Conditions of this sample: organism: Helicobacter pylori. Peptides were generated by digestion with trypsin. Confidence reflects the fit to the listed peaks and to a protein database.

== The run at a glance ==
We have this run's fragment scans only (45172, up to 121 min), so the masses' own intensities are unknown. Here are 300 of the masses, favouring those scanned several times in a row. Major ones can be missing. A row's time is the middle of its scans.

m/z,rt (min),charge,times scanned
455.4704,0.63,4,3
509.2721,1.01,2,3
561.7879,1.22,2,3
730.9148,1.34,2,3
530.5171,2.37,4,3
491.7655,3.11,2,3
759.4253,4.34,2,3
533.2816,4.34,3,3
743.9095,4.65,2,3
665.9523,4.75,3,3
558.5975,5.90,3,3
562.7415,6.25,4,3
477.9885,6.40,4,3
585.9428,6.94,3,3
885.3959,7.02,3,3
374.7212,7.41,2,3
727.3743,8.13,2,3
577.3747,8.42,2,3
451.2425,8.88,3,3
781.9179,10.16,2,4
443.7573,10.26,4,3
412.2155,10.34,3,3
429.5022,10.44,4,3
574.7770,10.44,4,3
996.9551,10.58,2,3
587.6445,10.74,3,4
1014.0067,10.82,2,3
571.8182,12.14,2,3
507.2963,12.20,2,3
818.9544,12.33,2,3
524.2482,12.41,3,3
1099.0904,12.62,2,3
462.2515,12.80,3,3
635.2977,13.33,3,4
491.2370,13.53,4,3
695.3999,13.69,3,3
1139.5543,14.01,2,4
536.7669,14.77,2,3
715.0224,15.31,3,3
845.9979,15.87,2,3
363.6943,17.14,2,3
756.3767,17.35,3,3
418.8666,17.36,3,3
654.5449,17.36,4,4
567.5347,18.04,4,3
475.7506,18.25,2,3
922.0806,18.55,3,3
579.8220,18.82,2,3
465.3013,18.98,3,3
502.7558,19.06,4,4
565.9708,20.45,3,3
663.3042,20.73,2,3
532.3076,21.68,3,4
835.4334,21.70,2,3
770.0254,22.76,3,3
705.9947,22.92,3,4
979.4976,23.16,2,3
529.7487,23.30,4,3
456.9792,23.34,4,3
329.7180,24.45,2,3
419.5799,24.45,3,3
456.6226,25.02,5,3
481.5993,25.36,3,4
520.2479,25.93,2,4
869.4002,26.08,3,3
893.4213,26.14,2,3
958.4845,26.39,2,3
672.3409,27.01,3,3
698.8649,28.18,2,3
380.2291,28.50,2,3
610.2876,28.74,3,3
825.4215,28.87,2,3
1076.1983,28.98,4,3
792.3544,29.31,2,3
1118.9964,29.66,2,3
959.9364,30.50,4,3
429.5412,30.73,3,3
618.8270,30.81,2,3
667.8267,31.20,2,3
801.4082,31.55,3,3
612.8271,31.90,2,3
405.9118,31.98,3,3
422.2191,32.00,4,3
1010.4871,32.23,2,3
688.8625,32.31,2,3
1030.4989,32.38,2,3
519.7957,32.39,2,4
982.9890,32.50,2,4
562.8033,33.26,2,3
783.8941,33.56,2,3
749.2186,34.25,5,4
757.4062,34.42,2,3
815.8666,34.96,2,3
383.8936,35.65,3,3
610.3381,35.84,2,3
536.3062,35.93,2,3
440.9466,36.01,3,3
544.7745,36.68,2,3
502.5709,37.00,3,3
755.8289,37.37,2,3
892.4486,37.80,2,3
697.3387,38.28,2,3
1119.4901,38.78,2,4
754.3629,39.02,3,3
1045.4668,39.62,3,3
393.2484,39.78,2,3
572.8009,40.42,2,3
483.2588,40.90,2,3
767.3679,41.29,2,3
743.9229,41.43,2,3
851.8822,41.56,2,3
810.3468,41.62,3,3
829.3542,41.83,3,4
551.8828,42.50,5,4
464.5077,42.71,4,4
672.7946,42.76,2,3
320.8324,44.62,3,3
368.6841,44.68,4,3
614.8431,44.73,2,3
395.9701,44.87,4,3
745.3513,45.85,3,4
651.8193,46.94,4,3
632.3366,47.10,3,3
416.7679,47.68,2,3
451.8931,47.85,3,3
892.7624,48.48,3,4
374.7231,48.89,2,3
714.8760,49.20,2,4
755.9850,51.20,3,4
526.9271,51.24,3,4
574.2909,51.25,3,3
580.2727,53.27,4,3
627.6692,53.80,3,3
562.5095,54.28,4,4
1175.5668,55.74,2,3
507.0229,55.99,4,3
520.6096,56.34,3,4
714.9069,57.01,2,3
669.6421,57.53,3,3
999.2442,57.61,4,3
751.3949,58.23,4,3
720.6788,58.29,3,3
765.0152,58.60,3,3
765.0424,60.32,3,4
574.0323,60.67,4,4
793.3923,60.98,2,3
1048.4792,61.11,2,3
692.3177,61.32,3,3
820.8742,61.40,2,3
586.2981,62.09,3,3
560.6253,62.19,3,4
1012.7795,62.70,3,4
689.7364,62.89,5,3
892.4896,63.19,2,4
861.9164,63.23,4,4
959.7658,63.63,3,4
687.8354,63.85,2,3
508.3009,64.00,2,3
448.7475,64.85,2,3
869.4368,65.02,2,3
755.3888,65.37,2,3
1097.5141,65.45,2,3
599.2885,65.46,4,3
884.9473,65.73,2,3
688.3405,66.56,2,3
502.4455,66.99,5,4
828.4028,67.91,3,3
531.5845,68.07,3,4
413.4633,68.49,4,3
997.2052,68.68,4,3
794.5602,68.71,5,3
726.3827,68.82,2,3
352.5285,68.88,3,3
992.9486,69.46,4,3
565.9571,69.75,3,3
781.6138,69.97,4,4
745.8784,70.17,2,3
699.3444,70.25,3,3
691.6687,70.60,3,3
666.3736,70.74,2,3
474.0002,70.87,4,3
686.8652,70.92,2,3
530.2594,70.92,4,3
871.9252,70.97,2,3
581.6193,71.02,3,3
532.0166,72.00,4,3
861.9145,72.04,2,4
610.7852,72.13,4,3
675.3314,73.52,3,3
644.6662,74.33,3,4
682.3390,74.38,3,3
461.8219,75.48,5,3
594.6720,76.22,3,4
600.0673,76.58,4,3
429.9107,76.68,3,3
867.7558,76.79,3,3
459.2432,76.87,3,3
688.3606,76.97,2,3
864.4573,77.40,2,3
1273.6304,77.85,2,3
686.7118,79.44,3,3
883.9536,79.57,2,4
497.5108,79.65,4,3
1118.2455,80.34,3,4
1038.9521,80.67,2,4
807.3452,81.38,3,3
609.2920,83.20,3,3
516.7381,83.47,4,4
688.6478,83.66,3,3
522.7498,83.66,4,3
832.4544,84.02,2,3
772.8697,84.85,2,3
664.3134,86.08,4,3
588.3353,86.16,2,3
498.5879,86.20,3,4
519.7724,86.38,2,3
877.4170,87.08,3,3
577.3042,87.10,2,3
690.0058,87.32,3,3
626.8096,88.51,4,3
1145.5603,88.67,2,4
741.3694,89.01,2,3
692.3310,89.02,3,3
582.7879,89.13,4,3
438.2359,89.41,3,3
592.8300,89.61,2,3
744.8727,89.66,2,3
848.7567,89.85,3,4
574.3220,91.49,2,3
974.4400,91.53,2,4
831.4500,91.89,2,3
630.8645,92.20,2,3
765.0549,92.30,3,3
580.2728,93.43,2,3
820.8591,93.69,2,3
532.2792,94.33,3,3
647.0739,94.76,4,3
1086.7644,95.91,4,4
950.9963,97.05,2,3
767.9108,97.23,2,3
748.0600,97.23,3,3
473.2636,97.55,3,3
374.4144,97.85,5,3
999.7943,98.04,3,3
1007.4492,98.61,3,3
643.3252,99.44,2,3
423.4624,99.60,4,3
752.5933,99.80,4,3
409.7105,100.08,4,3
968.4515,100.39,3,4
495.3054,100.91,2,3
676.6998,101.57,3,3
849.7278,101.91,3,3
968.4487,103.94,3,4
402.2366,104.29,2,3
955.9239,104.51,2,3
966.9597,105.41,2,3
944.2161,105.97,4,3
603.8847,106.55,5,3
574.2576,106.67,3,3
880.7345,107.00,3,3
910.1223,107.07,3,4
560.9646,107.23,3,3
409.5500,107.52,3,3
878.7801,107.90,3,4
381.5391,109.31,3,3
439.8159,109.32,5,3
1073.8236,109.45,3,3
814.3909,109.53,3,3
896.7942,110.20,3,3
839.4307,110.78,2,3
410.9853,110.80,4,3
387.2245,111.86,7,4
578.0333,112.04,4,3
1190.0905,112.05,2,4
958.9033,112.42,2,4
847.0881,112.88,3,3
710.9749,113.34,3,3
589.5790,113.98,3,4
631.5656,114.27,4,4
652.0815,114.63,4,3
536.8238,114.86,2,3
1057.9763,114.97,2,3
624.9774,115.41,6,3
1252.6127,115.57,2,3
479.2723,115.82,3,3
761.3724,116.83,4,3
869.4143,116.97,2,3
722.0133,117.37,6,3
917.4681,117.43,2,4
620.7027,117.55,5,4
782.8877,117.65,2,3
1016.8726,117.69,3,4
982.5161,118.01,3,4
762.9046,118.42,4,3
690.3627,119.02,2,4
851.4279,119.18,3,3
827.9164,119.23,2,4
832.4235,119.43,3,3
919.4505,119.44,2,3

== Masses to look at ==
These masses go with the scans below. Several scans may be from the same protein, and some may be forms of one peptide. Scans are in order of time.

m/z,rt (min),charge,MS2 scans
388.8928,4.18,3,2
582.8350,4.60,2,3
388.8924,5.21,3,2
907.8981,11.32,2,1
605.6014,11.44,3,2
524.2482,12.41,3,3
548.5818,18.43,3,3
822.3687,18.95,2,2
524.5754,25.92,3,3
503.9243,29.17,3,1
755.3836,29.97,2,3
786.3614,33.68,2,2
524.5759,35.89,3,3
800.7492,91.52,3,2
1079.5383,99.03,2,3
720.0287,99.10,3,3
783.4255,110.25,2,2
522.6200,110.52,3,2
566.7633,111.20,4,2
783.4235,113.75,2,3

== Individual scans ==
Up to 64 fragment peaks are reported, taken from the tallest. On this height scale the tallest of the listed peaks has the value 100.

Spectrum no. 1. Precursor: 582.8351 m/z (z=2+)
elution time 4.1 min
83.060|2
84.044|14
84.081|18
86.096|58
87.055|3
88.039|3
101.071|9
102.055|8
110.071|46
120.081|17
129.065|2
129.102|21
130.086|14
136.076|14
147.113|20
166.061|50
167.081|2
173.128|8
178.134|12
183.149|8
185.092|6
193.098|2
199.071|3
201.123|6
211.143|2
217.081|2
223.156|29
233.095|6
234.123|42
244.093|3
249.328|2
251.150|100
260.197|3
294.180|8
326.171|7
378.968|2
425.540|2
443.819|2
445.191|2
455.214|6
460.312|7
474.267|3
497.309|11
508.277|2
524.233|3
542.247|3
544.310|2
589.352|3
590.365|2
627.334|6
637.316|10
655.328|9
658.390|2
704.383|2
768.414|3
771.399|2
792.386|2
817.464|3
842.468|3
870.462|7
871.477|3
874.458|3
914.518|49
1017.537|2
Sequences that fit:
#1 LHPIDESLIK (99%)
Source protein: Nickel-dependent hydrogenase large subunit (HG562_03740, A0AAE7P6V7)
Fragment assignments: 84.044 = immonium E-H2O, 84.081 = immonium K-NH3, 86.096 = immonium L/I, 88.039 = immonium D, 102.055 = immonium E, 110.071 = immonium H, 129.102 = y1-H2O, 130.086 = y1-NH3, 147.113 = y1, 173.128 = int SL-CO, 183.149 = int PI-CO, 199.071 = int ES-H2O, 201.123 = int SL, 211.143 = int PI, 217.081 = int ES, 223.156 = a2, 251.150 = b2, 260.197 = y2, 326.171 = int PID, 445.191 = int IDES, 455.214 = int PIDE, 460.312 = y4, 542.247 = int PIDES, 589.352 = y5, 655.328 = int PIDESL, 704.383 = y6, 792.386 = b7, 817.464 = y7, 914.518 = y8

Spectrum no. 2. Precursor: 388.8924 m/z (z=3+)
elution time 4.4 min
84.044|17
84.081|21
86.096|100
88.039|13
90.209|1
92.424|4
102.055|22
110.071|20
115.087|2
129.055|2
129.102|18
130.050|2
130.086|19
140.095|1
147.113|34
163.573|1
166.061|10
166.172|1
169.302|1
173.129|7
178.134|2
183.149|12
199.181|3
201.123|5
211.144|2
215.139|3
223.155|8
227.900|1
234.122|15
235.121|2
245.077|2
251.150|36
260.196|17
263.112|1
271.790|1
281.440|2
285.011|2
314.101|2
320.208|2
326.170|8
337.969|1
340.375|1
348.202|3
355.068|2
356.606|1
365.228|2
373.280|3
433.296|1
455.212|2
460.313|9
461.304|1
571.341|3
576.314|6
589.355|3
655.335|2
Same neutral mass as scan 1, in a different charge state and at about the same time. Recurring here: scan 1's b2, y1, y2, y4 and y5.
Sequences that fit:
#1 LHPIDESLIK (99%)
Source protein: Nickel-dependent hydrogenase large subunit (HG562_03740, A0AAE7P6V7)
Fragment assignments: 84.044 = immonium E-H2O, 84.081 = immonium K-NH3, 86.096 = immonium L/I, 88.039 = immonium D, 102.055 = immonium E, 110.071 = immonium H, 129.102 = y1-H2O, 130.086 = y1-NH3, 147.113 = y1, 173.129 = int SL-CO, 183.149 = int PI-CO, 201.123 = int SL, 211.144 = int PI, 223.155 = a2, 245.077 = int DE, 251.150 = b2, 260.196 = y2, 320.208 = a3, 326.170 = int PID, 348.202 = b3, 373.280 = y3, 455.212 = int PIDE, 460.313 = y4, 571.341 = y5-H2O, 576.314 = b5, 589.355 = y5

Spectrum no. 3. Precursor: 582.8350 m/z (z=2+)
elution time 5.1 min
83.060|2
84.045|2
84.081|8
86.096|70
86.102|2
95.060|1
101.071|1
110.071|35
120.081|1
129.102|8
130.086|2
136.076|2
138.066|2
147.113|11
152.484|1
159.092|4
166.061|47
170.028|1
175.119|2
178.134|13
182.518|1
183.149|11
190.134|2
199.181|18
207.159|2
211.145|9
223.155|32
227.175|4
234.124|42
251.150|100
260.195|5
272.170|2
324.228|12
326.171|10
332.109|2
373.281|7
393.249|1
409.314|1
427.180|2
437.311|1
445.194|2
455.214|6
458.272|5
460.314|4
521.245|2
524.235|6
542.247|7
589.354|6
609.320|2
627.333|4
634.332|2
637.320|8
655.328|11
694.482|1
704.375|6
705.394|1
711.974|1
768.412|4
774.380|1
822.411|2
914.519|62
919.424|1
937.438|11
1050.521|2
Same neutral mass as scan 2, in a different charge state. Recurring here: scan 2's b2, y1, y2, y3, y4 and y5.
Sequences that fit:
#1 LHPIDESLIK (99%)
Source protein: Nickel-dependent hydrogenase large subunit (HG562_03740, A0AAE7P6V7)
Fragment assignments: 84.045 = immonium E-H2O, 84.081 = immonium K-NH3, 86.096 = immonium L/I, 110.071 = immonium H, 129.102 = y1-H2O, 130.086 = y1-NH3, 147.113 = y1, 183.149 = int PI-CO, 211.145 = int PI, 223.155 = a2, 251.150 = b2, 260.195 = y2, 326.171 = int PID, 332.109 = int DES, 373.281 = y3, 445.194 = int IDES, 455.214 = int PIDE, 460.314 = y4, 542.247 = int PIDES, 589.354 = y5, 655.328 = int PIDESL, 704.375 = y6, 774.380 = b7-H2O, 914.519 = y8
Likely co-fragmented peptide: ILDTSINMTR (2+), giving 175.119 = y1, 227.175 = b2, 634.332 = y5, 822.411 = y7, 937.438 = y8, 1050.521 = y9

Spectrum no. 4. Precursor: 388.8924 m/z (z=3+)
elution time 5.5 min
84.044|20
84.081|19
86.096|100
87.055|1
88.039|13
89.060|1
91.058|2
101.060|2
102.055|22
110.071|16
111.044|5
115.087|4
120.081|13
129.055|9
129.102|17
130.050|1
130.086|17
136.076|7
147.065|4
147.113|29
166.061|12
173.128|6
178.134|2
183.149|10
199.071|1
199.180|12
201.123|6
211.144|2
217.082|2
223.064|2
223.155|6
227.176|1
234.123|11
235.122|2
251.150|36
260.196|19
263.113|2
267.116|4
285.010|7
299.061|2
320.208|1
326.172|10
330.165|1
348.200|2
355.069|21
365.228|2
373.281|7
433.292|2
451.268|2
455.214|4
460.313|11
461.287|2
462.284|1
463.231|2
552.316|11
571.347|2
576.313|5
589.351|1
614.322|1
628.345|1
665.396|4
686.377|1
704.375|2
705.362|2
Same precursor as scan 2. Shared peaks include scan 2's b2, b3, b5, y1, y2, y3, y4 and y5.
Sequences that fit:
#1 LHPIDESLIK (99%)
Source protein: Nickel-dependent hydrogenase large subunit (HG562_03740, A0AAE7P6V7)
Fragment assignments: 84.044 = immonium E-H2O, 84.081 = immonium K-NH3, 86.096 = immonium L/I, 88.039 = immonium D, 102.055 = immonium E, 110.071 = immonium H, 129.102 = y1-H2O, 130.086 = y1-NH3, 147.113 = y1, 173.128 = int SL-CO, 183.149 = int PI-CO, 199.071 = int ES-H2O, 199.180 = int LI-CO, 201.123 = int SL, 211.144 = int PI, 217.082 = int ES, 223.155 = a2, 227.176 = int LI, 251.150 = b2, 260.196 = y2, 320.208 = a3, 326.172 = int PID, 330.165 = int ESL, 348.200 = b3, 373.281 = y3, 433.292 = a4, 455.214 = int PIDE, 460.313 = y4, 461.287 = b4, 463.231 = int HPID, 571.347 = y5-H2O, 576.313 = b5, 589.351 = y5, 686.377 = y6-H2O, 704.375 = y6, 705.362 = b6

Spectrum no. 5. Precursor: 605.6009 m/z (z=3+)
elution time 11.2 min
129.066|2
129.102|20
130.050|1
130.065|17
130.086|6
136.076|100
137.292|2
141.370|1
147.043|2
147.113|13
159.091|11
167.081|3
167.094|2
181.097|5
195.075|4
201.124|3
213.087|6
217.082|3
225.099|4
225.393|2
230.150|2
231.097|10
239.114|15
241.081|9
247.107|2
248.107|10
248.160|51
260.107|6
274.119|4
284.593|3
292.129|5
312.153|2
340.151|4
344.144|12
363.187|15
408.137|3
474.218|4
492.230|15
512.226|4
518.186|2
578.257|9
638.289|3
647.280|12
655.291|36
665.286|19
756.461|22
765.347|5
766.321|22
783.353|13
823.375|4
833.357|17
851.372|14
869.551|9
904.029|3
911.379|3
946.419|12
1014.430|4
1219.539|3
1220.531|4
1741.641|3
Sequences that fit:
#1 EEVTHSWYQYEDTK (99%)
Source protein: Nickel-dependent hydrogenase large subunit (HG562_03740, A0AAE7P6V7)
Fragment assignments: 129.102 = y1-H2O, 130.086 = y1-NH3, 136.076 = immonium Y, 147.113 = y1, 159.091 = immonium W, 201.124 = int VT, 217.082 = int DT, 225.099 = int HS, 230.150 = y2-H2O, 231.097 = a2, 239.114 = int TH, 241.081 = b2-H2O, 248.160 = y2, 274.119 = int SW, 292.129 = int YQ, 340.151 = b3-H2O, 363.187 = y3, 408.137 = int YED, 474.218 = y4-H2O, 492.230 = y4, 512.226 = int THSW, 578.257 = b5-H2O, 655.291 = y5, 665.286 = b6-H2O, 765.347 = y6-H2O, 766.321 = y6-NH3, 783.353 = y6, 851.372 = b7-H2O, 946.419 = y7, 1014.430 = b8-H2O

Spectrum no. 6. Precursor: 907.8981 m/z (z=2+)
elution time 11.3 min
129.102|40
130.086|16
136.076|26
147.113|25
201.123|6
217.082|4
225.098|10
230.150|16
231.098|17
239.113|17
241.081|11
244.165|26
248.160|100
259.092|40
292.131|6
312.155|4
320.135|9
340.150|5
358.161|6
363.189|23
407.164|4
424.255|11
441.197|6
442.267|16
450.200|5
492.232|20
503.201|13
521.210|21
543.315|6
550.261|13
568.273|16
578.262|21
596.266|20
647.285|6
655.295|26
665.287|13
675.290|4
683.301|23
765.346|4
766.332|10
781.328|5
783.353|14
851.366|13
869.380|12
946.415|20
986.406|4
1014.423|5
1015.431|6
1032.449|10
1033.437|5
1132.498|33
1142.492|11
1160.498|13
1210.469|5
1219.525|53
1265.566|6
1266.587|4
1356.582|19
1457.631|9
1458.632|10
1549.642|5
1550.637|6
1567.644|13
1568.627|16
The same neutral mass as scan 5, at another charge and at about the same time. Recurring here: that scan's y1, y2, y3, y4, y5, y6 and y7.
Sequences that fit:
#1 EEVTHSWYQYEDTK (99%)
Source protein: Nickel-dependent hydrogenase large subunit (HG562_03740, A0AAE7P6V7)
Fragment assignments: 129.102 = y1-H2O, 130.086 = y1-NH3, 136.076 = immonium Y, 147.113 = y1, 201.123 = int VT, 217.082 = int DT, 225.098 = int HS, 230.150 = y2-H2O, 231.098 = a2, 239.113 = int TH, 241.081 = b2-H2O, 248.160 = y2, 259.092 = b2, 292.131 = int YQ, 340.150 = b3-H2O, 358.161 = b3, 363.189 = y3, 441.197 = b4-H2O, 492.232 = y4, 568.273 = a5, 578.262 = b5-H2O, 596.266 = b5, 655.295 = y5, 665.287 = b6-H2O, 683.301 = b6, 765.346 = y6-H2O, 766.332 = y6-NH3, 783.353 = y6, 851.366 = b7-H2O, 869.380 = b7, 946.415 = y7, 1014.423 = b8-H2O, 1015.431 = b8-H2O isotope, 1032.449 = b8, 1132.498 = y8, 1142.492 = b9-H2O, 1160.498 = b9, 1219.525 = y9, 1356.582 = y10, 1457.631 = y11, 1458.632 = y11 isotope, 1549.642 = b12-H2O, 1550.637 = b12-H2O isotope, 1567.644 = b12

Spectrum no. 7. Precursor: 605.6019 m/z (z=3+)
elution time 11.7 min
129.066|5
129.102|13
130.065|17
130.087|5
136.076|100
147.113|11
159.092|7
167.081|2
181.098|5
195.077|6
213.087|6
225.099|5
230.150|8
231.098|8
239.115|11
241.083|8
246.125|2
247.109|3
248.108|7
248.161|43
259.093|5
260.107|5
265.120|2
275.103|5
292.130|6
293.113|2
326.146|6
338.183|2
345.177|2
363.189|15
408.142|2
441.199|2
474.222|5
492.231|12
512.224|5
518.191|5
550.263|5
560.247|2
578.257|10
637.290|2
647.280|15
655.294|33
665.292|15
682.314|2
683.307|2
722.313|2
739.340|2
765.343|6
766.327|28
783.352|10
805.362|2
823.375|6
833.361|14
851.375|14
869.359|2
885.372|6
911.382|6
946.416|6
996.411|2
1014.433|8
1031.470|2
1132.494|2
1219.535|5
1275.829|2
Same neutral mass as scan 6, at another charge and at about the same time. Shared peaks include that scan's y2, y3, y4, y5, y6, y7, y8 and y9.
Sequences that fit:
#1 EEVTHSWYQYEDTK (99%)
Source protein: Nickel-dependent hydrogenase large subunit (HG562_03740, A0AAE7P6V7)
Fragment assignments: 129.102 = y1-H2O, 130.087 = y1-NH3, 136.076 = immonium Y, 147.113 = y1, 159.092 = immonium W, 225.099 = int HS, 230.150 = y2-H2O, 231.098 = a2, 239.115 = int TH, 241.083 = b2-H2O, 248.161 = y2, 259.093 = b2, 265.120 = int YE-CO, 275.103 = int YE-H2O, 292.130 = int YQ, 293.113 = int YE, 326.146 = int THS, 338.183 = int VTH, 345.177 = y3-H2O, 363.189 = y3, 408.142 = int YED, 441.199 = b4-H2O, 474.222 = y4-H2O, 492.231 = y4, 512.224 = int THSW, 578.257 = b5-H2O, 637.290 = y5-H2O, 655.294 = y5, 665.292 = b6-H2O, 683.307 = b6, 765.343 = y6-H2O, 766.327 = y6-NH3, 783.352 = y6, 851.375 = b7-H2O, 946.416 = y7, 1014.433 = b8-H2O, 1132.494 = y8, 1219.535 = y9

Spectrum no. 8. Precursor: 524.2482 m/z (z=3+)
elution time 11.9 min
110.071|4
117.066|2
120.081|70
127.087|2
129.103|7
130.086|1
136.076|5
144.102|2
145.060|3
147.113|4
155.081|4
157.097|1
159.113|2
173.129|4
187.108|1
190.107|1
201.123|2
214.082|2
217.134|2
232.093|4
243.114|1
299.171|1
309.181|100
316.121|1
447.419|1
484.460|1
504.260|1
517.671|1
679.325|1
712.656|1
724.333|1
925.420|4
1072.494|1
Sequences that fit:
#1 SGSLGPFSNGYYGHK (99%)
Source protein: a variant or close relative of Nickel-dependent hydrogenase large subunit (HG562_03740, A0AAE7P6V7)
Fragment assignments: 110.071 = immonium H, 117.066 = a2, 120.081 = immonium F, 127.087 = int GP-CO, 129.103 = y1-H2O, 130.086 = y1-NH3, 136.076 = immonium Y, 145.060 = b2, 147.113 = y1, 155.081 = int GP, 173.129 = int SL-CO, 201.123 = int SL, 214.082 = b3-H2O, 232.093 = b3, 504.260 = y4, 724.333 = y6, 925.420 = y8, 1072.494 = y9

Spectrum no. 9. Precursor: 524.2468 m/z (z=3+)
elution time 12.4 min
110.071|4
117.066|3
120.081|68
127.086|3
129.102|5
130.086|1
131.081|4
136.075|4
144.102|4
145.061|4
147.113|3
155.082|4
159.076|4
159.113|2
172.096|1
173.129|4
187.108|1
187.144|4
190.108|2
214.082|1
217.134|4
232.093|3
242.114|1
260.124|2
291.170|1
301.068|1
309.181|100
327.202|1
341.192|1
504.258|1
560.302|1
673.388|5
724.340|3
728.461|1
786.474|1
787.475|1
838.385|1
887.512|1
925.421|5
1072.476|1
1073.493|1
The same precursor as scan 8. Shared peaks include that scan's b2, b3, y1, y4, y6, y8 and y9.
Sequences that fit:
#1 SGSLGPFSNGYYGHK (99%)
Source protein: a variant or close relative of Nickel-dependent hydrogenase large subunit (HG562_03740, A0AAE7P6V7)
Fragment assignments: 110.071 = immonium H, 117.066 = a2, 120.081 = immonium F, 129.102 = y1-H2O, 130.086 = y1-NH3, 136.075 = immonium Y, 145.061 = b2, 147.113 = y1, 214.082 = b3-H2O, 232.093 = b3, 341.192 = y3, 504.258 = y4, 724.340 = y6, 838.385 = y7, 925.421 = y8, 1072.476 = y9
Likely co-fragmented peptide: SATIIDLGGAK (2+), giving 159.076 = b2, 260.124 = b3, 560.302 = y6, 673.388 = y7, 786.474 = y8

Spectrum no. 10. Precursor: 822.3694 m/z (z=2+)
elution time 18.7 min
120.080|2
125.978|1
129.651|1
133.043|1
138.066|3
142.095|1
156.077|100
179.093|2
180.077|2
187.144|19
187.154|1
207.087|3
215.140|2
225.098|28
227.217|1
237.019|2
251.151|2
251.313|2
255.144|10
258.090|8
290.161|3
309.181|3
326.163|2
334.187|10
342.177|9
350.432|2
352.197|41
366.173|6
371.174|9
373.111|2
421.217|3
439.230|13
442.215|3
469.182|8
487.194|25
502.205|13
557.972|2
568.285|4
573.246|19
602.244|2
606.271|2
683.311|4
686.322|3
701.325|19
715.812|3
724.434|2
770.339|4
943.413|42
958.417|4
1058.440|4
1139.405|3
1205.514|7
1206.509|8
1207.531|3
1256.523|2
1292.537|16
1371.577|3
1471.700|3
Sequences that fit:
#1 TIHSFDPC[Carbamidomethyl]IAC[Carbamidomethyl]SVH (99%)
Source protein: Nickel-dependent hydrogenase large subunit (HG562_03740, A0AAE7P6V7)
Fragment assignments: 120.080 = immonium F, 133.043 = immonium C(cam), 138.066 = y1-H2O, 156.077 = y1, 187.144 = a2, 207.087 = int HS-H2O, 215.140 = b2, 225.098 = int HS, 251.151 = int IH, 255.144 = y2, 258.090 = int PC[Carbamidomethyl], 334.187 = b3-H2O, 342.177 = y3, 352.197 = b3, 371.174 = int PC[Carbamidomethyl]I, 421.217 = b4-H2O, 439.230 = b4, 442.215 = int PC[Carbamidomethyl]IA, 487.194 = int HSFD, 502.205 = y4, 568.285 = b5-H2O, 573.246 = y5, 602.244 = int PC[Carbamidomethyl]IAC[Carbamidomethyl], 683.311 = b6-H2O, 686.322 = y6, 701.325 = b6, 943.413 = y8, 958.417 = b8, 1058.440 = y9, 1205.514 = y10, 1206.509 = y10 isotope, 1292.537 = y11, 1371.577 = b12-H2O

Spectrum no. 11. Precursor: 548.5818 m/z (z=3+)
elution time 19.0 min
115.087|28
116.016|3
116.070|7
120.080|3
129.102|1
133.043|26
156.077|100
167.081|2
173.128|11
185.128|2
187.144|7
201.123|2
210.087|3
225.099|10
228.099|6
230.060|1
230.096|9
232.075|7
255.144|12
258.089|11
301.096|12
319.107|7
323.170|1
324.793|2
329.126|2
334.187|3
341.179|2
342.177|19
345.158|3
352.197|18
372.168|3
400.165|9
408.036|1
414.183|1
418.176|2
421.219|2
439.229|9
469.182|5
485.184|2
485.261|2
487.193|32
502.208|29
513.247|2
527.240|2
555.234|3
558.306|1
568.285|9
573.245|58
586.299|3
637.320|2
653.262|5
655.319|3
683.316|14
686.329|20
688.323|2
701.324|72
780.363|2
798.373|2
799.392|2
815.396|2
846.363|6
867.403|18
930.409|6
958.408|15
Same neutral mass as scan 10, in a different charge state and at about the same time. Recurring here: scan 10's b6, b8, y1, y2, y3, y4, y5 and y6.
Sequences that fit:
#1 TIHSFDPC[Carbamidomethyl]IAC[Carbamidomethyl]SVH (99%)
Source protein: Nickel-dependent hydrogenase large subunit (HG562_03740, A0AAE7P6V7)
Fragment assignments: 120.080 = immonium F, 133.043 = immonium C(cam), 156.077 = y1, 185.128 = int IA, 187.144 = a2, 225.099 = int HS, 230.096 = int PC[Carbamidomethyl]-CO, 232.075 = int AC[Carbamidomethyl], 255.144 = y2, 258.089 = int PC[Carbamidomethyl], 301.096 = int AC[Carbamidomethyl]S-H2O, 319.107 = int AC[Carbamidomethyl]S, 334.187 = b3-H2O, 342.177 = y3, 345.158 = int C[Carbamidomethyl]IA, 352.197 = b3, 372.168 = int HSF, 418.176 = int AC[Carbamidomethyl]SV, 421.219 = b4-H2O, 439.229 = b4, 487.193 = int HSFD, 502.208 = y4, 527.240 = b9-H2O^2, 555.234 = y5-H2O, 558.306 = a5, 568.285 = b5-H2O, 573.245 = y5, 586.299 = b5, 683.316 = b6-H2O, 686.329 = y6, 701.324 = b6, 780.363 = b7-H2O, 798.373 = b7, 846.363 = y7, 930.409 = a8, 958.408 = b8

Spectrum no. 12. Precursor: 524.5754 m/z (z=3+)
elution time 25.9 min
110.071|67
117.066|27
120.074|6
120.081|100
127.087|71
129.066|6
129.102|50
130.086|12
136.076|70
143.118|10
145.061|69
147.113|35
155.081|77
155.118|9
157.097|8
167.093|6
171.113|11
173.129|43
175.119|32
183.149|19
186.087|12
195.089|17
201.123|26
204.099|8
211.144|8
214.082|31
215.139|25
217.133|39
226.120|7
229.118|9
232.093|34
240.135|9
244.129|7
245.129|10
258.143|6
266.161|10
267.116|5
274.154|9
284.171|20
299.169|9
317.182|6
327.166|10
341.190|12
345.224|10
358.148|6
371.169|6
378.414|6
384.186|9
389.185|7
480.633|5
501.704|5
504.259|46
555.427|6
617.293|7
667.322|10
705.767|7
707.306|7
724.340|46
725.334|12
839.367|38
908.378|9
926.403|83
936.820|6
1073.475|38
Relative to scan 8, this peptide measures about 0.98 Da heavier. Recurring here: that scan's b2, b3, y1, y4 and y6. Shifted by that mass: scan 8's y8 to 926.403, y9 to 1073.475.
Sequences that fit:
#1 SGSLGPFSN[Deamidated]GYYGHK (98%)
Source protein: a variant or close relative of Nickel-dependent hydrogenase large subunit (HG562_03740, A0AAE7P6V7)
Fragment assignments: 110.071 = immonium H, 117.066 = a2, 120.081 = immonium F, 127.087 = int GP-CO, 129.102 = y1-H2O, 130.086 = y1-NH3, 136.076 = immonium Y, 143.118 = int LG-CO, 145.061 = b2, 147.113 = y1, 155.081 = int GP, 167.093 = int GH-CO, 171.113 = int LG, 173.129 = int SL-CO, 195.089 = int GH, 201.123 = int SL, 204.099 = a3, 214.082 = b3-H2O, 217.133 = int PF-CO, 232.093 = b3, 240.135 = int GSL-H2O, 245.129 = int PF, 258.143 = int GSL, 266.161 = y2-H2O, 284.171 = y2, 327.166 = b4-H2O, 341.190 = y3, 358.148 = int YGH, 384.186 = b5-H2O, 389.185 = int GPFS, 504.259 = y4, 667.322 = y5, 707.306 = y6-NH3, 724.340 = y6, 839.367 = y7, 908.378 = y8-H2O, 926.403 = y8, 1073.475 = y9

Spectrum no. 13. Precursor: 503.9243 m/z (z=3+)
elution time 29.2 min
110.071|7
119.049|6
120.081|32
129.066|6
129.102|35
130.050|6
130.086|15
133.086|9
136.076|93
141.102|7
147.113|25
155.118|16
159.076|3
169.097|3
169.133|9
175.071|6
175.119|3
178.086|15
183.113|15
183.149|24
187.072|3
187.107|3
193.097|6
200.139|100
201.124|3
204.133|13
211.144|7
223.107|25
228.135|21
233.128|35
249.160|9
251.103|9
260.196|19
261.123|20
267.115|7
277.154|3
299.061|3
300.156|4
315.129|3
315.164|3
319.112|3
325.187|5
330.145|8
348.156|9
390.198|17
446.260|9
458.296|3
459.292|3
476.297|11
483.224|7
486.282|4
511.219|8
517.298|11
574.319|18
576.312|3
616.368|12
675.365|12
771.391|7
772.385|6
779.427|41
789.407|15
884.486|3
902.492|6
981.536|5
Sequences that fit:
#1 YSPYPINTGAGELK (99%)
Source protein: Nickel-dependent hydrogenase large subunit (HG562_03740, A0AAE7P6V7)
Fragment assignments: 129.102 = y1-H2O, 130.086 = y1-NH3, 136.076 = immonium Y, 147.113 = y1, 223.107 = a2, 251.103 = b2, 260.196 = y2, 300.156 = int GEL, 315.129 = int GAGE, 325.187 = int PIN, 330.145 = b3-H2O, 348.156 = b3, 446.260 = y4, 483.224 = a4, 511.219 = b4, 517.298 = y5, 574.319 = y6, 675.365 = y7, 771.391 = y8-H2O, 772.385 = y8-NH3, 789.407 = y8, 884.486 = y9-H2O, 902.492 = y9, 981.536 = y10-H2O

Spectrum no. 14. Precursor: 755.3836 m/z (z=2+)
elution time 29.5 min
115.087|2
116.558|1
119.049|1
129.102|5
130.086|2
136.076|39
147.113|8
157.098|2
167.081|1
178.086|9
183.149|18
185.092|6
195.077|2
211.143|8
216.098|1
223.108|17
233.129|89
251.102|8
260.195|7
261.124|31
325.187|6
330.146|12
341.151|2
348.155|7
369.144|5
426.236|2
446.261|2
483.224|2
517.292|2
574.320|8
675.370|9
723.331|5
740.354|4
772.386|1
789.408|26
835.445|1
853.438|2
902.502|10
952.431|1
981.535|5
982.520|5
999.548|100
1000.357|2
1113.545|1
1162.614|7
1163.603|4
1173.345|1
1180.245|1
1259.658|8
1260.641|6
Same neutral mass as scan 13, in a different charge state and at about the same time. Shared peaks include that scan's y1, y2, y4, y5, y6, y7, y8 and y9.
Sequences that fit:
#1 YSPYPINTGAGELK (99%)
Source protein: Nickel-dependent hydrogenase large subunit (HG562_03740, A0AAE7P6V7)
Fragment assignments: 129.102 = y1-H2O, 130.086 = y1-NH3, 136.076 = immonium Y, 147.113 = y1, 157.098 = int SP-CO, 167.081 = int SP-H2O, 183.149 = int PI-CO, 185.092 = int SP, 211.143 = int PI, 216.098 = int NT, 223.108 = a2, 233.129 = int PY-CO, 251.102 = b2, 260.195 = y2, 261.124 = int PY, 325.187 = int PIN, 330.146 = b3-H2O, 348.155 = b3, 426.236 = int PINT, 446.261 = y4, 517.292 = y5, 574.320 = y6, 675.370 = y7, 772.386 = y8-NH3, 789.408 = y8, 902.502 = y9, 981.535 = y10-H2O, 982.520 = y10-NH3, 999.548 = y10, 1162.614 = y11, 1259.658 = y12

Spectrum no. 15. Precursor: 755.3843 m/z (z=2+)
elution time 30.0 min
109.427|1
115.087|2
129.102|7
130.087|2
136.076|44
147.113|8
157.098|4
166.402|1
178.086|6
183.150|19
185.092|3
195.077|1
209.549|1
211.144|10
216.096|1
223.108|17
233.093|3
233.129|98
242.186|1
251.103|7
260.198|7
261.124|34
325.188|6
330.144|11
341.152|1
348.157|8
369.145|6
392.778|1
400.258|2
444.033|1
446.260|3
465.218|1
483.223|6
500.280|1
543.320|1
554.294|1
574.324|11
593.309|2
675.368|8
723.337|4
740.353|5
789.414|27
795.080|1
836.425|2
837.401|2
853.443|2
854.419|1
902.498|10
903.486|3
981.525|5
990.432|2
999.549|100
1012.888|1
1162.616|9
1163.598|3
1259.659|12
The same precursor as scan 14. The peaks in common include that scan's y4, y6, y7, y8, y9, y10, y11 and y12.
Sequences that fit:
#1 YSPYPINTGAGELK (99%)
Source protein: Nickel-dependent hydrogenase large subunit (HG562_03740, A0AAE7P6V7)
Fragment assignments: 129.102 = y1-H2O, 130.087 = y1-NH3, 136.076 = immonium Y, 147.113 = y1, 157.098 = int SP-CO, 183.150 = int PI-CO, 185.092 = int SP, 211.144 = int PI, 216.096 = int NT, 223.108 = a2, 233.093 = b2-H2O, 233.129 = int PY-CO, 242.186 = y2-H2O, 251.103 = b2, 260.198 = y2, 261.124 = int PY, 325.188 = int PIN, 330.144 = b3-H2O, 348.157 = b3, 446.260 = y4, 500.280 = y10^2, 554.294 = int PINTGA, 574.324 = y6, 675.368 = y7, 789.414 = y8, 902.498 = y9, 999.549 = y10, 1162.616 = y11, 1259.659 = y12

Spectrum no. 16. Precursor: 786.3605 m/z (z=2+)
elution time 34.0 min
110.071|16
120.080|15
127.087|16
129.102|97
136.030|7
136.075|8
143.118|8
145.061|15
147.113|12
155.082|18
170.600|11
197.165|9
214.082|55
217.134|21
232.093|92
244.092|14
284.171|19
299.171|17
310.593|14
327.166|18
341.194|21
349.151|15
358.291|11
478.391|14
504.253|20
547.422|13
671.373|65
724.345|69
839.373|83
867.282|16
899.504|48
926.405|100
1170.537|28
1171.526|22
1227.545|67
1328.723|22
The same neutral mass as scan 12, in a different charge state, but 8 min later. The peaks in common include that scan's b3, y1, y2, y3, y4, y6, y7 and y8.
Sequences that fit:
#1 SGSLGPFSN[Deamidated]GYYGHK (99%)
Source protein: a variant or close relative of Nickel-dependent hydrogenase large subunit (HG562_03740, A0AAE7P6V7)
Fragment assignments: 110.071 = immonium H, 120.080 = immonium F, 127.087 = int GP-CO, 129.102 = y1-H2O, 136.075 = immonium Y, 145.061 = b2, 147.113 = y1, 155.082 = int GP, 214.082 = b3-H2O, 232.093 = b3, 284.171 = y2, 327.166 = b4-H2O, 341.194 = y3, 504.253 = y4, 724.345 = y6, 839.373 = y7, 926.405 = y8, 1170.537 = y10, 1227.545 = y11

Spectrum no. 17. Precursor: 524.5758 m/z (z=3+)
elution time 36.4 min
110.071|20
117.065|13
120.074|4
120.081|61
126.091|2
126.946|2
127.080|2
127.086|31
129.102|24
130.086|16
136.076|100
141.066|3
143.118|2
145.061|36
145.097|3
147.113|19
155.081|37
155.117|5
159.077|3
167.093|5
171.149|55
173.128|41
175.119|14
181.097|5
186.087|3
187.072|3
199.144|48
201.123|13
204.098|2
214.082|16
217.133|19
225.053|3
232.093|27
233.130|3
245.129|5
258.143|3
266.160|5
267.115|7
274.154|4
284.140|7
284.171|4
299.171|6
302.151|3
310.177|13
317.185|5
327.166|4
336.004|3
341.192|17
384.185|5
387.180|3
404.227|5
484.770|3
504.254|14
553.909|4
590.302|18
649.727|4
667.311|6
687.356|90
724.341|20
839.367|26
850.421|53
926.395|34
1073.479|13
The same neutral mass as scan 16, in a different charge state, but 2 min later. Shared peaks include that scan's b3, y1, y2, y3, y4, y6, y7 and y8.
Sequences that fit:
#1 SGSLGPFSN[Deamidated]GYYGHK (99%)
Source protein: a variant or close relative of Nickel-dependent hydrogenase large subunit (HG562_03740, A0AAE7P6V7)
Fragment assignments: 110.071 = immonium H, 117.065 = a2, 120.081 = immonium F, 127.086 = int GP-CO, 129.102 = y1-H2O, 130.086 = y1-NH3, 136.076 = immonium Y, 145.061 = b2, 147.113 = y1, 155.081 = int GP, 173.128 = int SL-CO, 201.123 = int SL, 204.098 = a3, 214.082 = b3-H2O, 217.133 = int PF-CO, 232.093 = b3, 245.129 = int PF, 258.143 = int GSL, 266.160 = y2-H2O, 284.171 = y2, 302.151 = int GPF, 327.166 = b4-H2O, 341.192 = y3, 384.185 = b5-H2O, 504.254 = y4, 724.341 = y6, 839.367 = y7, 926.395 = y8

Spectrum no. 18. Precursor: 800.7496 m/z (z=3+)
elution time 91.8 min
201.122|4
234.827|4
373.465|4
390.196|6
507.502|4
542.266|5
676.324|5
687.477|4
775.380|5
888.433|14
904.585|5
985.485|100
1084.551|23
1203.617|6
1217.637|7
Sequences that fit:
#1 IKN[Deamidated]GVVENYQAVVPSTWNAGPR (50%)
#2 IKNGVVEN[Deamidated]YQAVVPSTWNAGPR (10%)
#3 something else (40%)
Source protein: Nickel-dependent hydrogenase large subunit (HG562_03740, A0AAE7P6V7), if the peptide is right
Fragment assignments (best match): 888.433 = y8, 985.485 = y9, 1084.551 = y10, 1217.637 = b11

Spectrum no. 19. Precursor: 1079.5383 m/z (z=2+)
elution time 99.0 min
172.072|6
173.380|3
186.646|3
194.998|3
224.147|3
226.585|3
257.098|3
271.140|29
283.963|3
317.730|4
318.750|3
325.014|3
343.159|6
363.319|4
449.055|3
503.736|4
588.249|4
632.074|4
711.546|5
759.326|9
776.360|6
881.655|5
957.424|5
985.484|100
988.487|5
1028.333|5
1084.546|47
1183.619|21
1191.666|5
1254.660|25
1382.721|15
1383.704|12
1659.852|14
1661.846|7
Sequences that fit:
#1 NGVVENYQAVVPSTWNAGPR (90%)
Source protein: Nickel-dependent hydrogenase large subunit (HG562_03740, A0AAE7P6V7)
Fragment assignments: 172.072 = b2, 271.140 = b3, 343.159 = int VEN, 759.326 = b7-NH3, 776.360 = b7, 985.484 = y9, 1084.546 = y10, 1183.619 = y11, 1254.660 = y12, 1382.721 = y13

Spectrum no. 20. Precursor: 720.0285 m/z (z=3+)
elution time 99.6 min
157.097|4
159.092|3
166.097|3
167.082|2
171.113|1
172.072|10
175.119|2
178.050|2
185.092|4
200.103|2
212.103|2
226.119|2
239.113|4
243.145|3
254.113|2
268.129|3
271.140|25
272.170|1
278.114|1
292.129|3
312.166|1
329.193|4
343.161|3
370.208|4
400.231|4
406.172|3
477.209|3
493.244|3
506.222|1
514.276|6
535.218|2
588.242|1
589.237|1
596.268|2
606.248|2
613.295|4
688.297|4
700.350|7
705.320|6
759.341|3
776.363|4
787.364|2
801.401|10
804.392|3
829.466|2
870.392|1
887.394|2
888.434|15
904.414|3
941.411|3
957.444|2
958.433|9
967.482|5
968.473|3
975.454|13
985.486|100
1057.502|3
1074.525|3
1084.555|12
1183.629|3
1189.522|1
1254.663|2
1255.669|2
The same neutral mass as scan 19, at another charge. Shared peaks include that scan's b2, b3, b7, y9, y10, y11 and y12.
Sequences that fit:
#1 NGVVENYQAVVPSTWNAGPR (99%)
Source protein: Nickel-dependent hydrogenase large subunit (HG562_03740, A0AAE7P6V7)
Fragment assignments: 157.097 = int GV, 159.092 = immonium W, 167.082 = int PS-H2O, 171.113 = int AV, 172.072 = b2, 175.119 = y1, 185.092 = int PS, 200.103 = int QA, 226.119 = int AGP, 243.145 = a3, 254.113 = b3-NH3, 271.140 = b3, 272.170 = y2, 278.114 = int NY, 292.129 = int YQ, 312.166 = y3-NH3, 329.193 = y3, 343.161 = int VEN, 370.208 = b4, 400.231 = y4, 406.172 = int NYQ, 477.209 = int NYQA, 493.244 = y9^2, 506.222 = int VENY, 514.276 = y5, 535.218 = int ENYQ, 596.268 = b6-NH3, 613.295 = b6, 700.350 = y6, 776.363 = b7, 801.401 = y7, 887.394 = b8-NH3, 888.434 = y8, 904.414 = b8, 957.444 = b9-H2O, 958.433 = b9-NH3, 967.482 = y9-H2O, 975.454 = b9, 985.486 = y9, 1057.502 = b10-NH3, 1074.525 = b10, 1084.555 = y10, 1183.629 = y11, 1254.663 = y12, 1255.669 = y12 isotope

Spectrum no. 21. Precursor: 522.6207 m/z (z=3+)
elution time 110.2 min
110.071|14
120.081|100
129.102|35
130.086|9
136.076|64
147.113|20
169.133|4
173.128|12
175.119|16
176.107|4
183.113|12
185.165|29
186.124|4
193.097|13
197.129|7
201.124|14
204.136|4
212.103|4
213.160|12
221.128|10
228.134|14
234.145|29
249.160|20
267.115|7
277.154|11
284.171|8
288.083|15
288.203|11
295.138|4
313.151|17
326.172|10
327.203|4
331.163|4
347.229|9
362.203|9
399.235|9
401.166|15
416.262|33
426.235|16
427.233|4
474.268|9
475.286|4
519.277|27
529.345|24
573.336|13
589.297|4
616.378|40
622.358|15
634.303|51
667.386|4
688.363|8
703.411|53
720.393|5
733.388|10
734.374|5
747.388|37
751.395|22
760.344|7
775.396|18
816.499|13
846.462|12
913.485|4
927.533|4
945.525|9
Sequences that fit:
#1 YLLSSGVVLDGDISK (99%)
Source protein: Nickel-dependent hydrogenase large subunit (HG562_03740, A0AAE7P6V7)
Fragment assignments: 129.102 = y1-H2O, 130.086 = y1-NH3, 136.076 = immonium Y, 147.113 = y1, 234.145 = y2, 249.160 = a2, 277.154 = b2, 288.083 = int DGD, 331.163 = int SSGV, 347.229 = y3, 401.166 = int LDGD, 519.277 = y5, 634.303 = y6, 720.393 = b7, 747.388 = y7, 846.462 = y8, 945.525 = y9
Likely co-fragmented peptide: LPNTPVELSSIQLR (3+), giving 175.119 = y1, 288.203 = y2, 416.262 = y3, 426.235 = b4, 529.345 = y4, 616.378 = y5, 622.358 = b6, 703.411 = y6, 751.395 = b7, 816.499 = y7

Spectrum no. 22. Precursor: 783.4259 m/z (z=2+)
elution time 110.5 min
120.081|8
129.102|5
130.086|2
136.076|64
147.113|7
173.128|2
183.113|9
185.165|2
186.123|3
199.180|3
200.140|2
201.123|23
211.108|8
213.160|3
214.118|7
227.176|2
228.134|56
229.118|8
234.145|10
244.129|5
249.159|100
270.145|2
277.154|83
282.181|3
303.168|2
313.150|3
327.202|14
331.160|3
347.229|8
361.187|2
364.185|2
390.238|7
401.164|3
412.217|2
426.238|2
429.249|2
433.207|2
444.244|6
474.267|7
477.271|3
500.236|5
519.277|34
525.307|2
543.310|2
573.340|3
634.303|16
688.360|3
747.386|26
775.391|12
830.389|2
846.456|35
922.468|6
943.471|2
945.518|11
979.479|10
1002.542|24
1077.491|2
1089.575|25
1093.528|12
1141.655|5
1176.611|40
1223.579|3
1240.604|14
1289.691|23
Same neutral mass as scan 21, at another charge and at about the same time. Recurring here: that scan's y1, y2, y3, y5, y6, y7, y8 and y9.
Sequences that fit:
#1 YLLSSGVVLDGDISK (99%)
Source protein: Nickel-dependent hydrogenase large subunit (HG562_03740, A0AAE7P6V7)
Fragment assignments: 129.102 = y1-H2O, 130.086 = y1-NH3, 136.076 = immonium Y, 147.113 = y1, 173.128 = int LS-CO, 183.113 = int LS-H2O, 185.165 = int VL-CO, 199.180 = int LL-CO, 201.123 = int LS, 213.160 = int VL, 227.176 = int LL, 229.118 = int LD, 234.145 = y2, 244.129 = int SGV, 249.159 = a2, 277.154 = b2, 331.160 = int SSGV, 347.229 = y3, 390.238 = b3, 401.164 = int LDGD, 444.244 = y4-H2O, 477.271 = b4, 519.277 = y5, 634.303 = y6, 747.386 = y7, 846.456 = y8, 945.518 = y9, 1002.542 = y10, 1089.575 = y11, 1176.611 = y12, 1289.691 = y13

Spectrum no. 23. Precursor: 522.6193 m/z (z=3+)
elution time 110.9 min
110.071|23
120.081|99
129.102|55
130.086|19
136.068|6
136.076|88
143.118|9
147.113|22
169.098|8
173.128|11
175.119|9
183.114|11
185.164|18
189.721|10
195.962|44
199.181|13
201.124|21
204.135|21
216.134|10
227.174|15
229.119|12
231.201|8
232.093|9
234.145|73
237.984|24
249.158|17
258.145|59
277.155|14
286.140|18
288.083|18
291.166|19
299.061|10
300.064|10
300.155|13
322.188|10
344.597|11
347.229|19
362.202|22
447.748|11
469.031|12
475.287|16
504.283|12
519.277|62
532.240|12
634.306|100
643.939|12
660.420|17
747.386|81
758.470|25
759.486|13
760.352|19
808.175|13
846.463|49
Same neutral mass as scan 22, at another charge and at about the same time. Shared peaks include scan 22's b2, y1, y2, y3, y5, y6, y7 and y8.
Sequences that fit:
#1 YLLSSGVVLDGDISK (99%)
Source protein: Nickel-dependent hydrogenase large subunit (HG562_03740, A0AAE7P6V7)
Fragment assignments: 129.102 = y1-H2O, 130.086 = y1-NH3, 136.076 = immonium Y, 147.113 = y1, 173.128 = int LS-CO, 183.114 = int LS-H2O, 199.181 = int LL-CO, 201.124 = int LS, 216.134 = y2-H2O, 227.174 = int LL, 229.119 = int LD, 232.093 = int SSG, 234.145 = y2, 249.158 = a2, 277.155 = b2, 286.140 = int LDG, 288.083 = int DGD, 347.229 = y3, 519.277 = y5, 634.306 = y6, 747.386 = y7, 846.463 = y8

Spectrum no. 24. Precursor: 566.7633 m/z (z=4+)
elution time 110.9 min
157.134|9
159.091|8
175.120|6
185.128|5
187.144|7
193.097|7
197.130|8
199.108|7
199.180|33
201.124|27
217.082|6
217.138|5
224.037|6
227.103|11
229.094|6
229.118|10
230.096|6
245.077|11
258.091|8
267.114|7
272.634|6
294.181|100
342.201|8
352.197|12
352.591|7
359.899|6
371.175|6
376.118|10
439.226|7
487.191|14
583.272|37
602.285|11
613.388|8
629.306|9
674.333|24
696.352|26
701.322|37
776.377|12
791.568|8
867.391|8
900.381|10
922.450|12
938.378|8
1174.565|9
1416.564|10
Against scan 10, this peptide measures about 620.30 Da heavier. Shared peaks include scan 10's b3, b4 and b6. Shifted by that mass: scan 10's y1 to 776.377 (y6 here).
Sequences that fit:
#1 TIHSFDPC[Carbamidomethyl]IAC[Carbamidomethyl]SVHVMDFK (90%)
Source protein: Nickel-dependent hydrogenase large subunit (HG562_03740, A0AAE7P6V7)
Fragment assignments: 187.144 = a2, 197.130 = b2-H2O, 294.181 = y2, 352.197 = b3, 371.175 = int PC[Carbamidomethyl]I, 439.226 = b4, 487.191 = int HSFD, 701.322 = b6, 776.377 = y6

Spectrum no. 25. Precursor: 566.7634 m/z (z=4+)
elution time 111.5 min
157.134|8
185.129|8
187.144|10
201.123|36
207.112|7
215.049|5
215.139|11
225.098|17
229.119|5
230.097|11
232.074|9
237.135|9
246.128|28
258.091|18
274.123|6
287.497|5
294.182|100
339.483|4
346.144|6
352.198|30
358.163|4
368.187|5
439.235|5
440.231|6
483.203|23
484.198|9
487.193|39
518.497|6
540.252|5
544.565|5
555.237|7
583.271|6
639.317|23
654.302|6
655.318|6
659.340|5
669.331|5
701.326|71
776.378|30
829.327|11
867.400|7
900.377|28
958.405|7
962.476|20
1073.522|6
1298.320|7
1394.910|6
Same precursor as scan 24. Recurring here: that scan's b3, b4, b6, y2 and y6.
Sequences that fit:
#1 TIHSFDPC[Carbamidomethyl]IAC[Carbamidomethyl]SVHVMDFK (99%)
Source protein: Nickel-dependent hydrogenase large subunit (HG562_03740, A0AAE7P6V7)
Fragment assignments: 157.134 = int IA-CO, 185.129 = int IA, 187.144 = a2, 215.139 = b2, 225.098 = int HS, 230.097 = int PC[Carbamidomethyl]-CO, 232.074 = int AC[Carbamidomethyl], 237.135 = int VH, 246.128 = int C[Carbamidomethyl]I-CO, 258.091 = int PC[Carbamidomethyl], 274.123 = int C[Carbamidomethyl]I, 294.182 = y2, 346.144 = int VMD, 352.198 = b3, 439.235 = b4, 483.203 = int HVMD, 484.198 = int C[Carbamidomethyl]SVH, 487.193 = int HSFD, 540.252 = y4, 639.317 = y5, 701.326 = b6, 776.378 = y6, 958.405 = b8, 962.476 = y8

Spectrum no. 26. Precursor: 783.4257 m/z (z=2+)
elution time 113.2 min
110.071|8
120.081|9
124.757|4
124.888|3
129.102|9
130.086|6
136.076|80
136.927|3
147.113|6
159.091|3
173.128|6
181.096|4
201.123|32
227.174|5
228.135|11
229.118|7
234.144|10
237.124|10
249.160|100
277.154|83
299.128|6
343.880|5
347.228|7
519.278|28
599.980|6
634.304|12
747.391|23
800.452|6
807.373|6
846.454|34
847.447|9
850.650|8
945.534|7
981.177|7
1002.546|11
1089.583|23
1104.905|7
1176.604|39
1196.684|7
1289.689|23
Same precursor as scan 22, but 3 min later. Shared peaks include scan 22's y6, y7, y8, y9, y10, y11, y12 and y13.
Sequences that fit:
#1 YLLSSGVVLDGDISK (99%)
Source protein: Nickel-dependent hydrogenase large subunit (HG562_03740, A0AAE7P6V7)
Fragment assignments: 129.102 = y1-H2O, 130.086 = y1-NH3, 136.076 = immonium Y, 147.113 = y1, 173.128 = int LS-CO, 201.123 = int LS, 227.174 = int LL, 229.118 = int LD, 234.144 = y2, 249.160 = a2, 277.154 = b2, 347.228 = y3, 519.278 = y5, 634.304 = y6, 747.391 = y7, 846.454 = y8, 945.534 = y9, 1002.546 = y10, 1089.583 = y11, 1176.604 = y12, 1289.689 = y13

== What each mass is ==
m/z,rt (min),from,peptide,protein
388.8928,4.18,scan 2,LHPIDESLIK,Nickel-dependent hydrogenase large subunit (A0AAE7P6V7)
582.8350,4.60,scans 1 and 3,LHPIDESLIK,Nickel-dependent hydrogenase large subunit (A0AAE7P6V7)
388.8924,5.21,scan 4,LHPIDESLIK,Nickel-dependent hydrogenase large subunit (A0AAE7P6V7)
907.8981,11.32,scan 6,EEVTHSWYQYEDTK,Nickel-dependent hydrogenase large subunit (A0AAE7P6V7)
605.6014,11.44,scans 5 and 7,EEVTHSWYQYEDTK,Nickel-dependent hydrogenase large subunit (A0AAE7P6V7)
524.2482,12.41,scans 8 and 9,SGSLGPFSNGYYGHK,a variant or close relative of Nickel-dependent hydrogenase large subunit (A0AAE7P6V7)
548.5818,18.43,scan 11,TIHSFDPC[Carbamidomethyl]IAC[Carbamidomethyl]SVH,Nickel-dependent hydrogenase large subunit (A0AAE7P6V7)
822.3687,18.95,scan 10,TIHSFDPC[Carbamidomethyl]IAC[Carbamidomethyl]SVH,Nickel-dependent hydrogenase large subunit (A0AAE7P6V7)
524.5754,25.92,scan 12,SGSLGPFSN[Deamidated]GYYGHK,a variant or close relative of Nickel-dependent hydrogenase large subunit (A0AAE7P6V7)
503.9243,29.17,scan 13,YSPYPINTGAGELK,Nickel-dependent hydrogenase large subunit (A0AAE7P6V7)
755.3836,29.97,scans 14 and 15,YSPYPINTGAGELK,Nickel-dependent hydrogenase large subunit (A0AAE7P6V7)
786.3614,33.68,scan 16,SGSLGPFSN[Deamidated]GYYGHK,a variant or close relative of Nickel-dependent hydrogenase large subunit (A0AAE7P6V7)
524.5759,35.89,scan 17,SGSLGPFSN[Deamidated]GYYGHK,a variant or close relative of Nickel-dependent hydrogenase large subunit (A0AAE7P6V7)
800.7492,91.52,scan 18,IKN[Deamidated]GVVENYQAVVPSTWNAGPR (only a guess),"Nickel-dependent hydrogenase large subunit (A0AAE7P6V7), if the peptide is right"
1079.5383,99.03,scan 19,NGVVENYQAVVPSTWNAGPR,Nickel-dependent hydrogenase large subunit (A0AAE7P6V7)
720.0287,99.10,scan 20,NGVVENYQAVVPSTWNAGPR,Nickel-dependent hydrogenase large subunit (A0AAE7P6V7)
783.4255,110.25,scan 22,YLLSSGVVLDGDISK,Nickel-dependent hydrogenase large subunit (A0AAE7P6V7)
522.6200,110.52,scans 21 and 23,YLLSSGVVLDGDISK,Nickel-dependent hydrogenase large subunit (A0AAE7P6V7)
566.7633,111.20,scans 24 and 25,TIHSFDPC[Carbamidomethyl]IAC[Carbamidomethyl]SVHVMDFK,Nickel-dependent hydrogenase large subunit (A0AAE7P6V7)
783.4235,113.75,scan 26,YLLSSGVVLDGDISK,Nickel-dependent hydrogenase large subunit (A0AAE7P6V7)

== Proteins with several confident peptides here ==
- Scans 1, 2, 3, 4, 5, 6, 7, 8, 9, 10, 11, 12, 13, 14, 15, 16, 17, 19, 20, 21, 22, 23, 24, 25 and 26: 8 peptides of Nickel-dependent hydrogenase large subunit (HG562_03740, A0AAE7P6V7) or of its close relatives. Scan 18 may belong here too.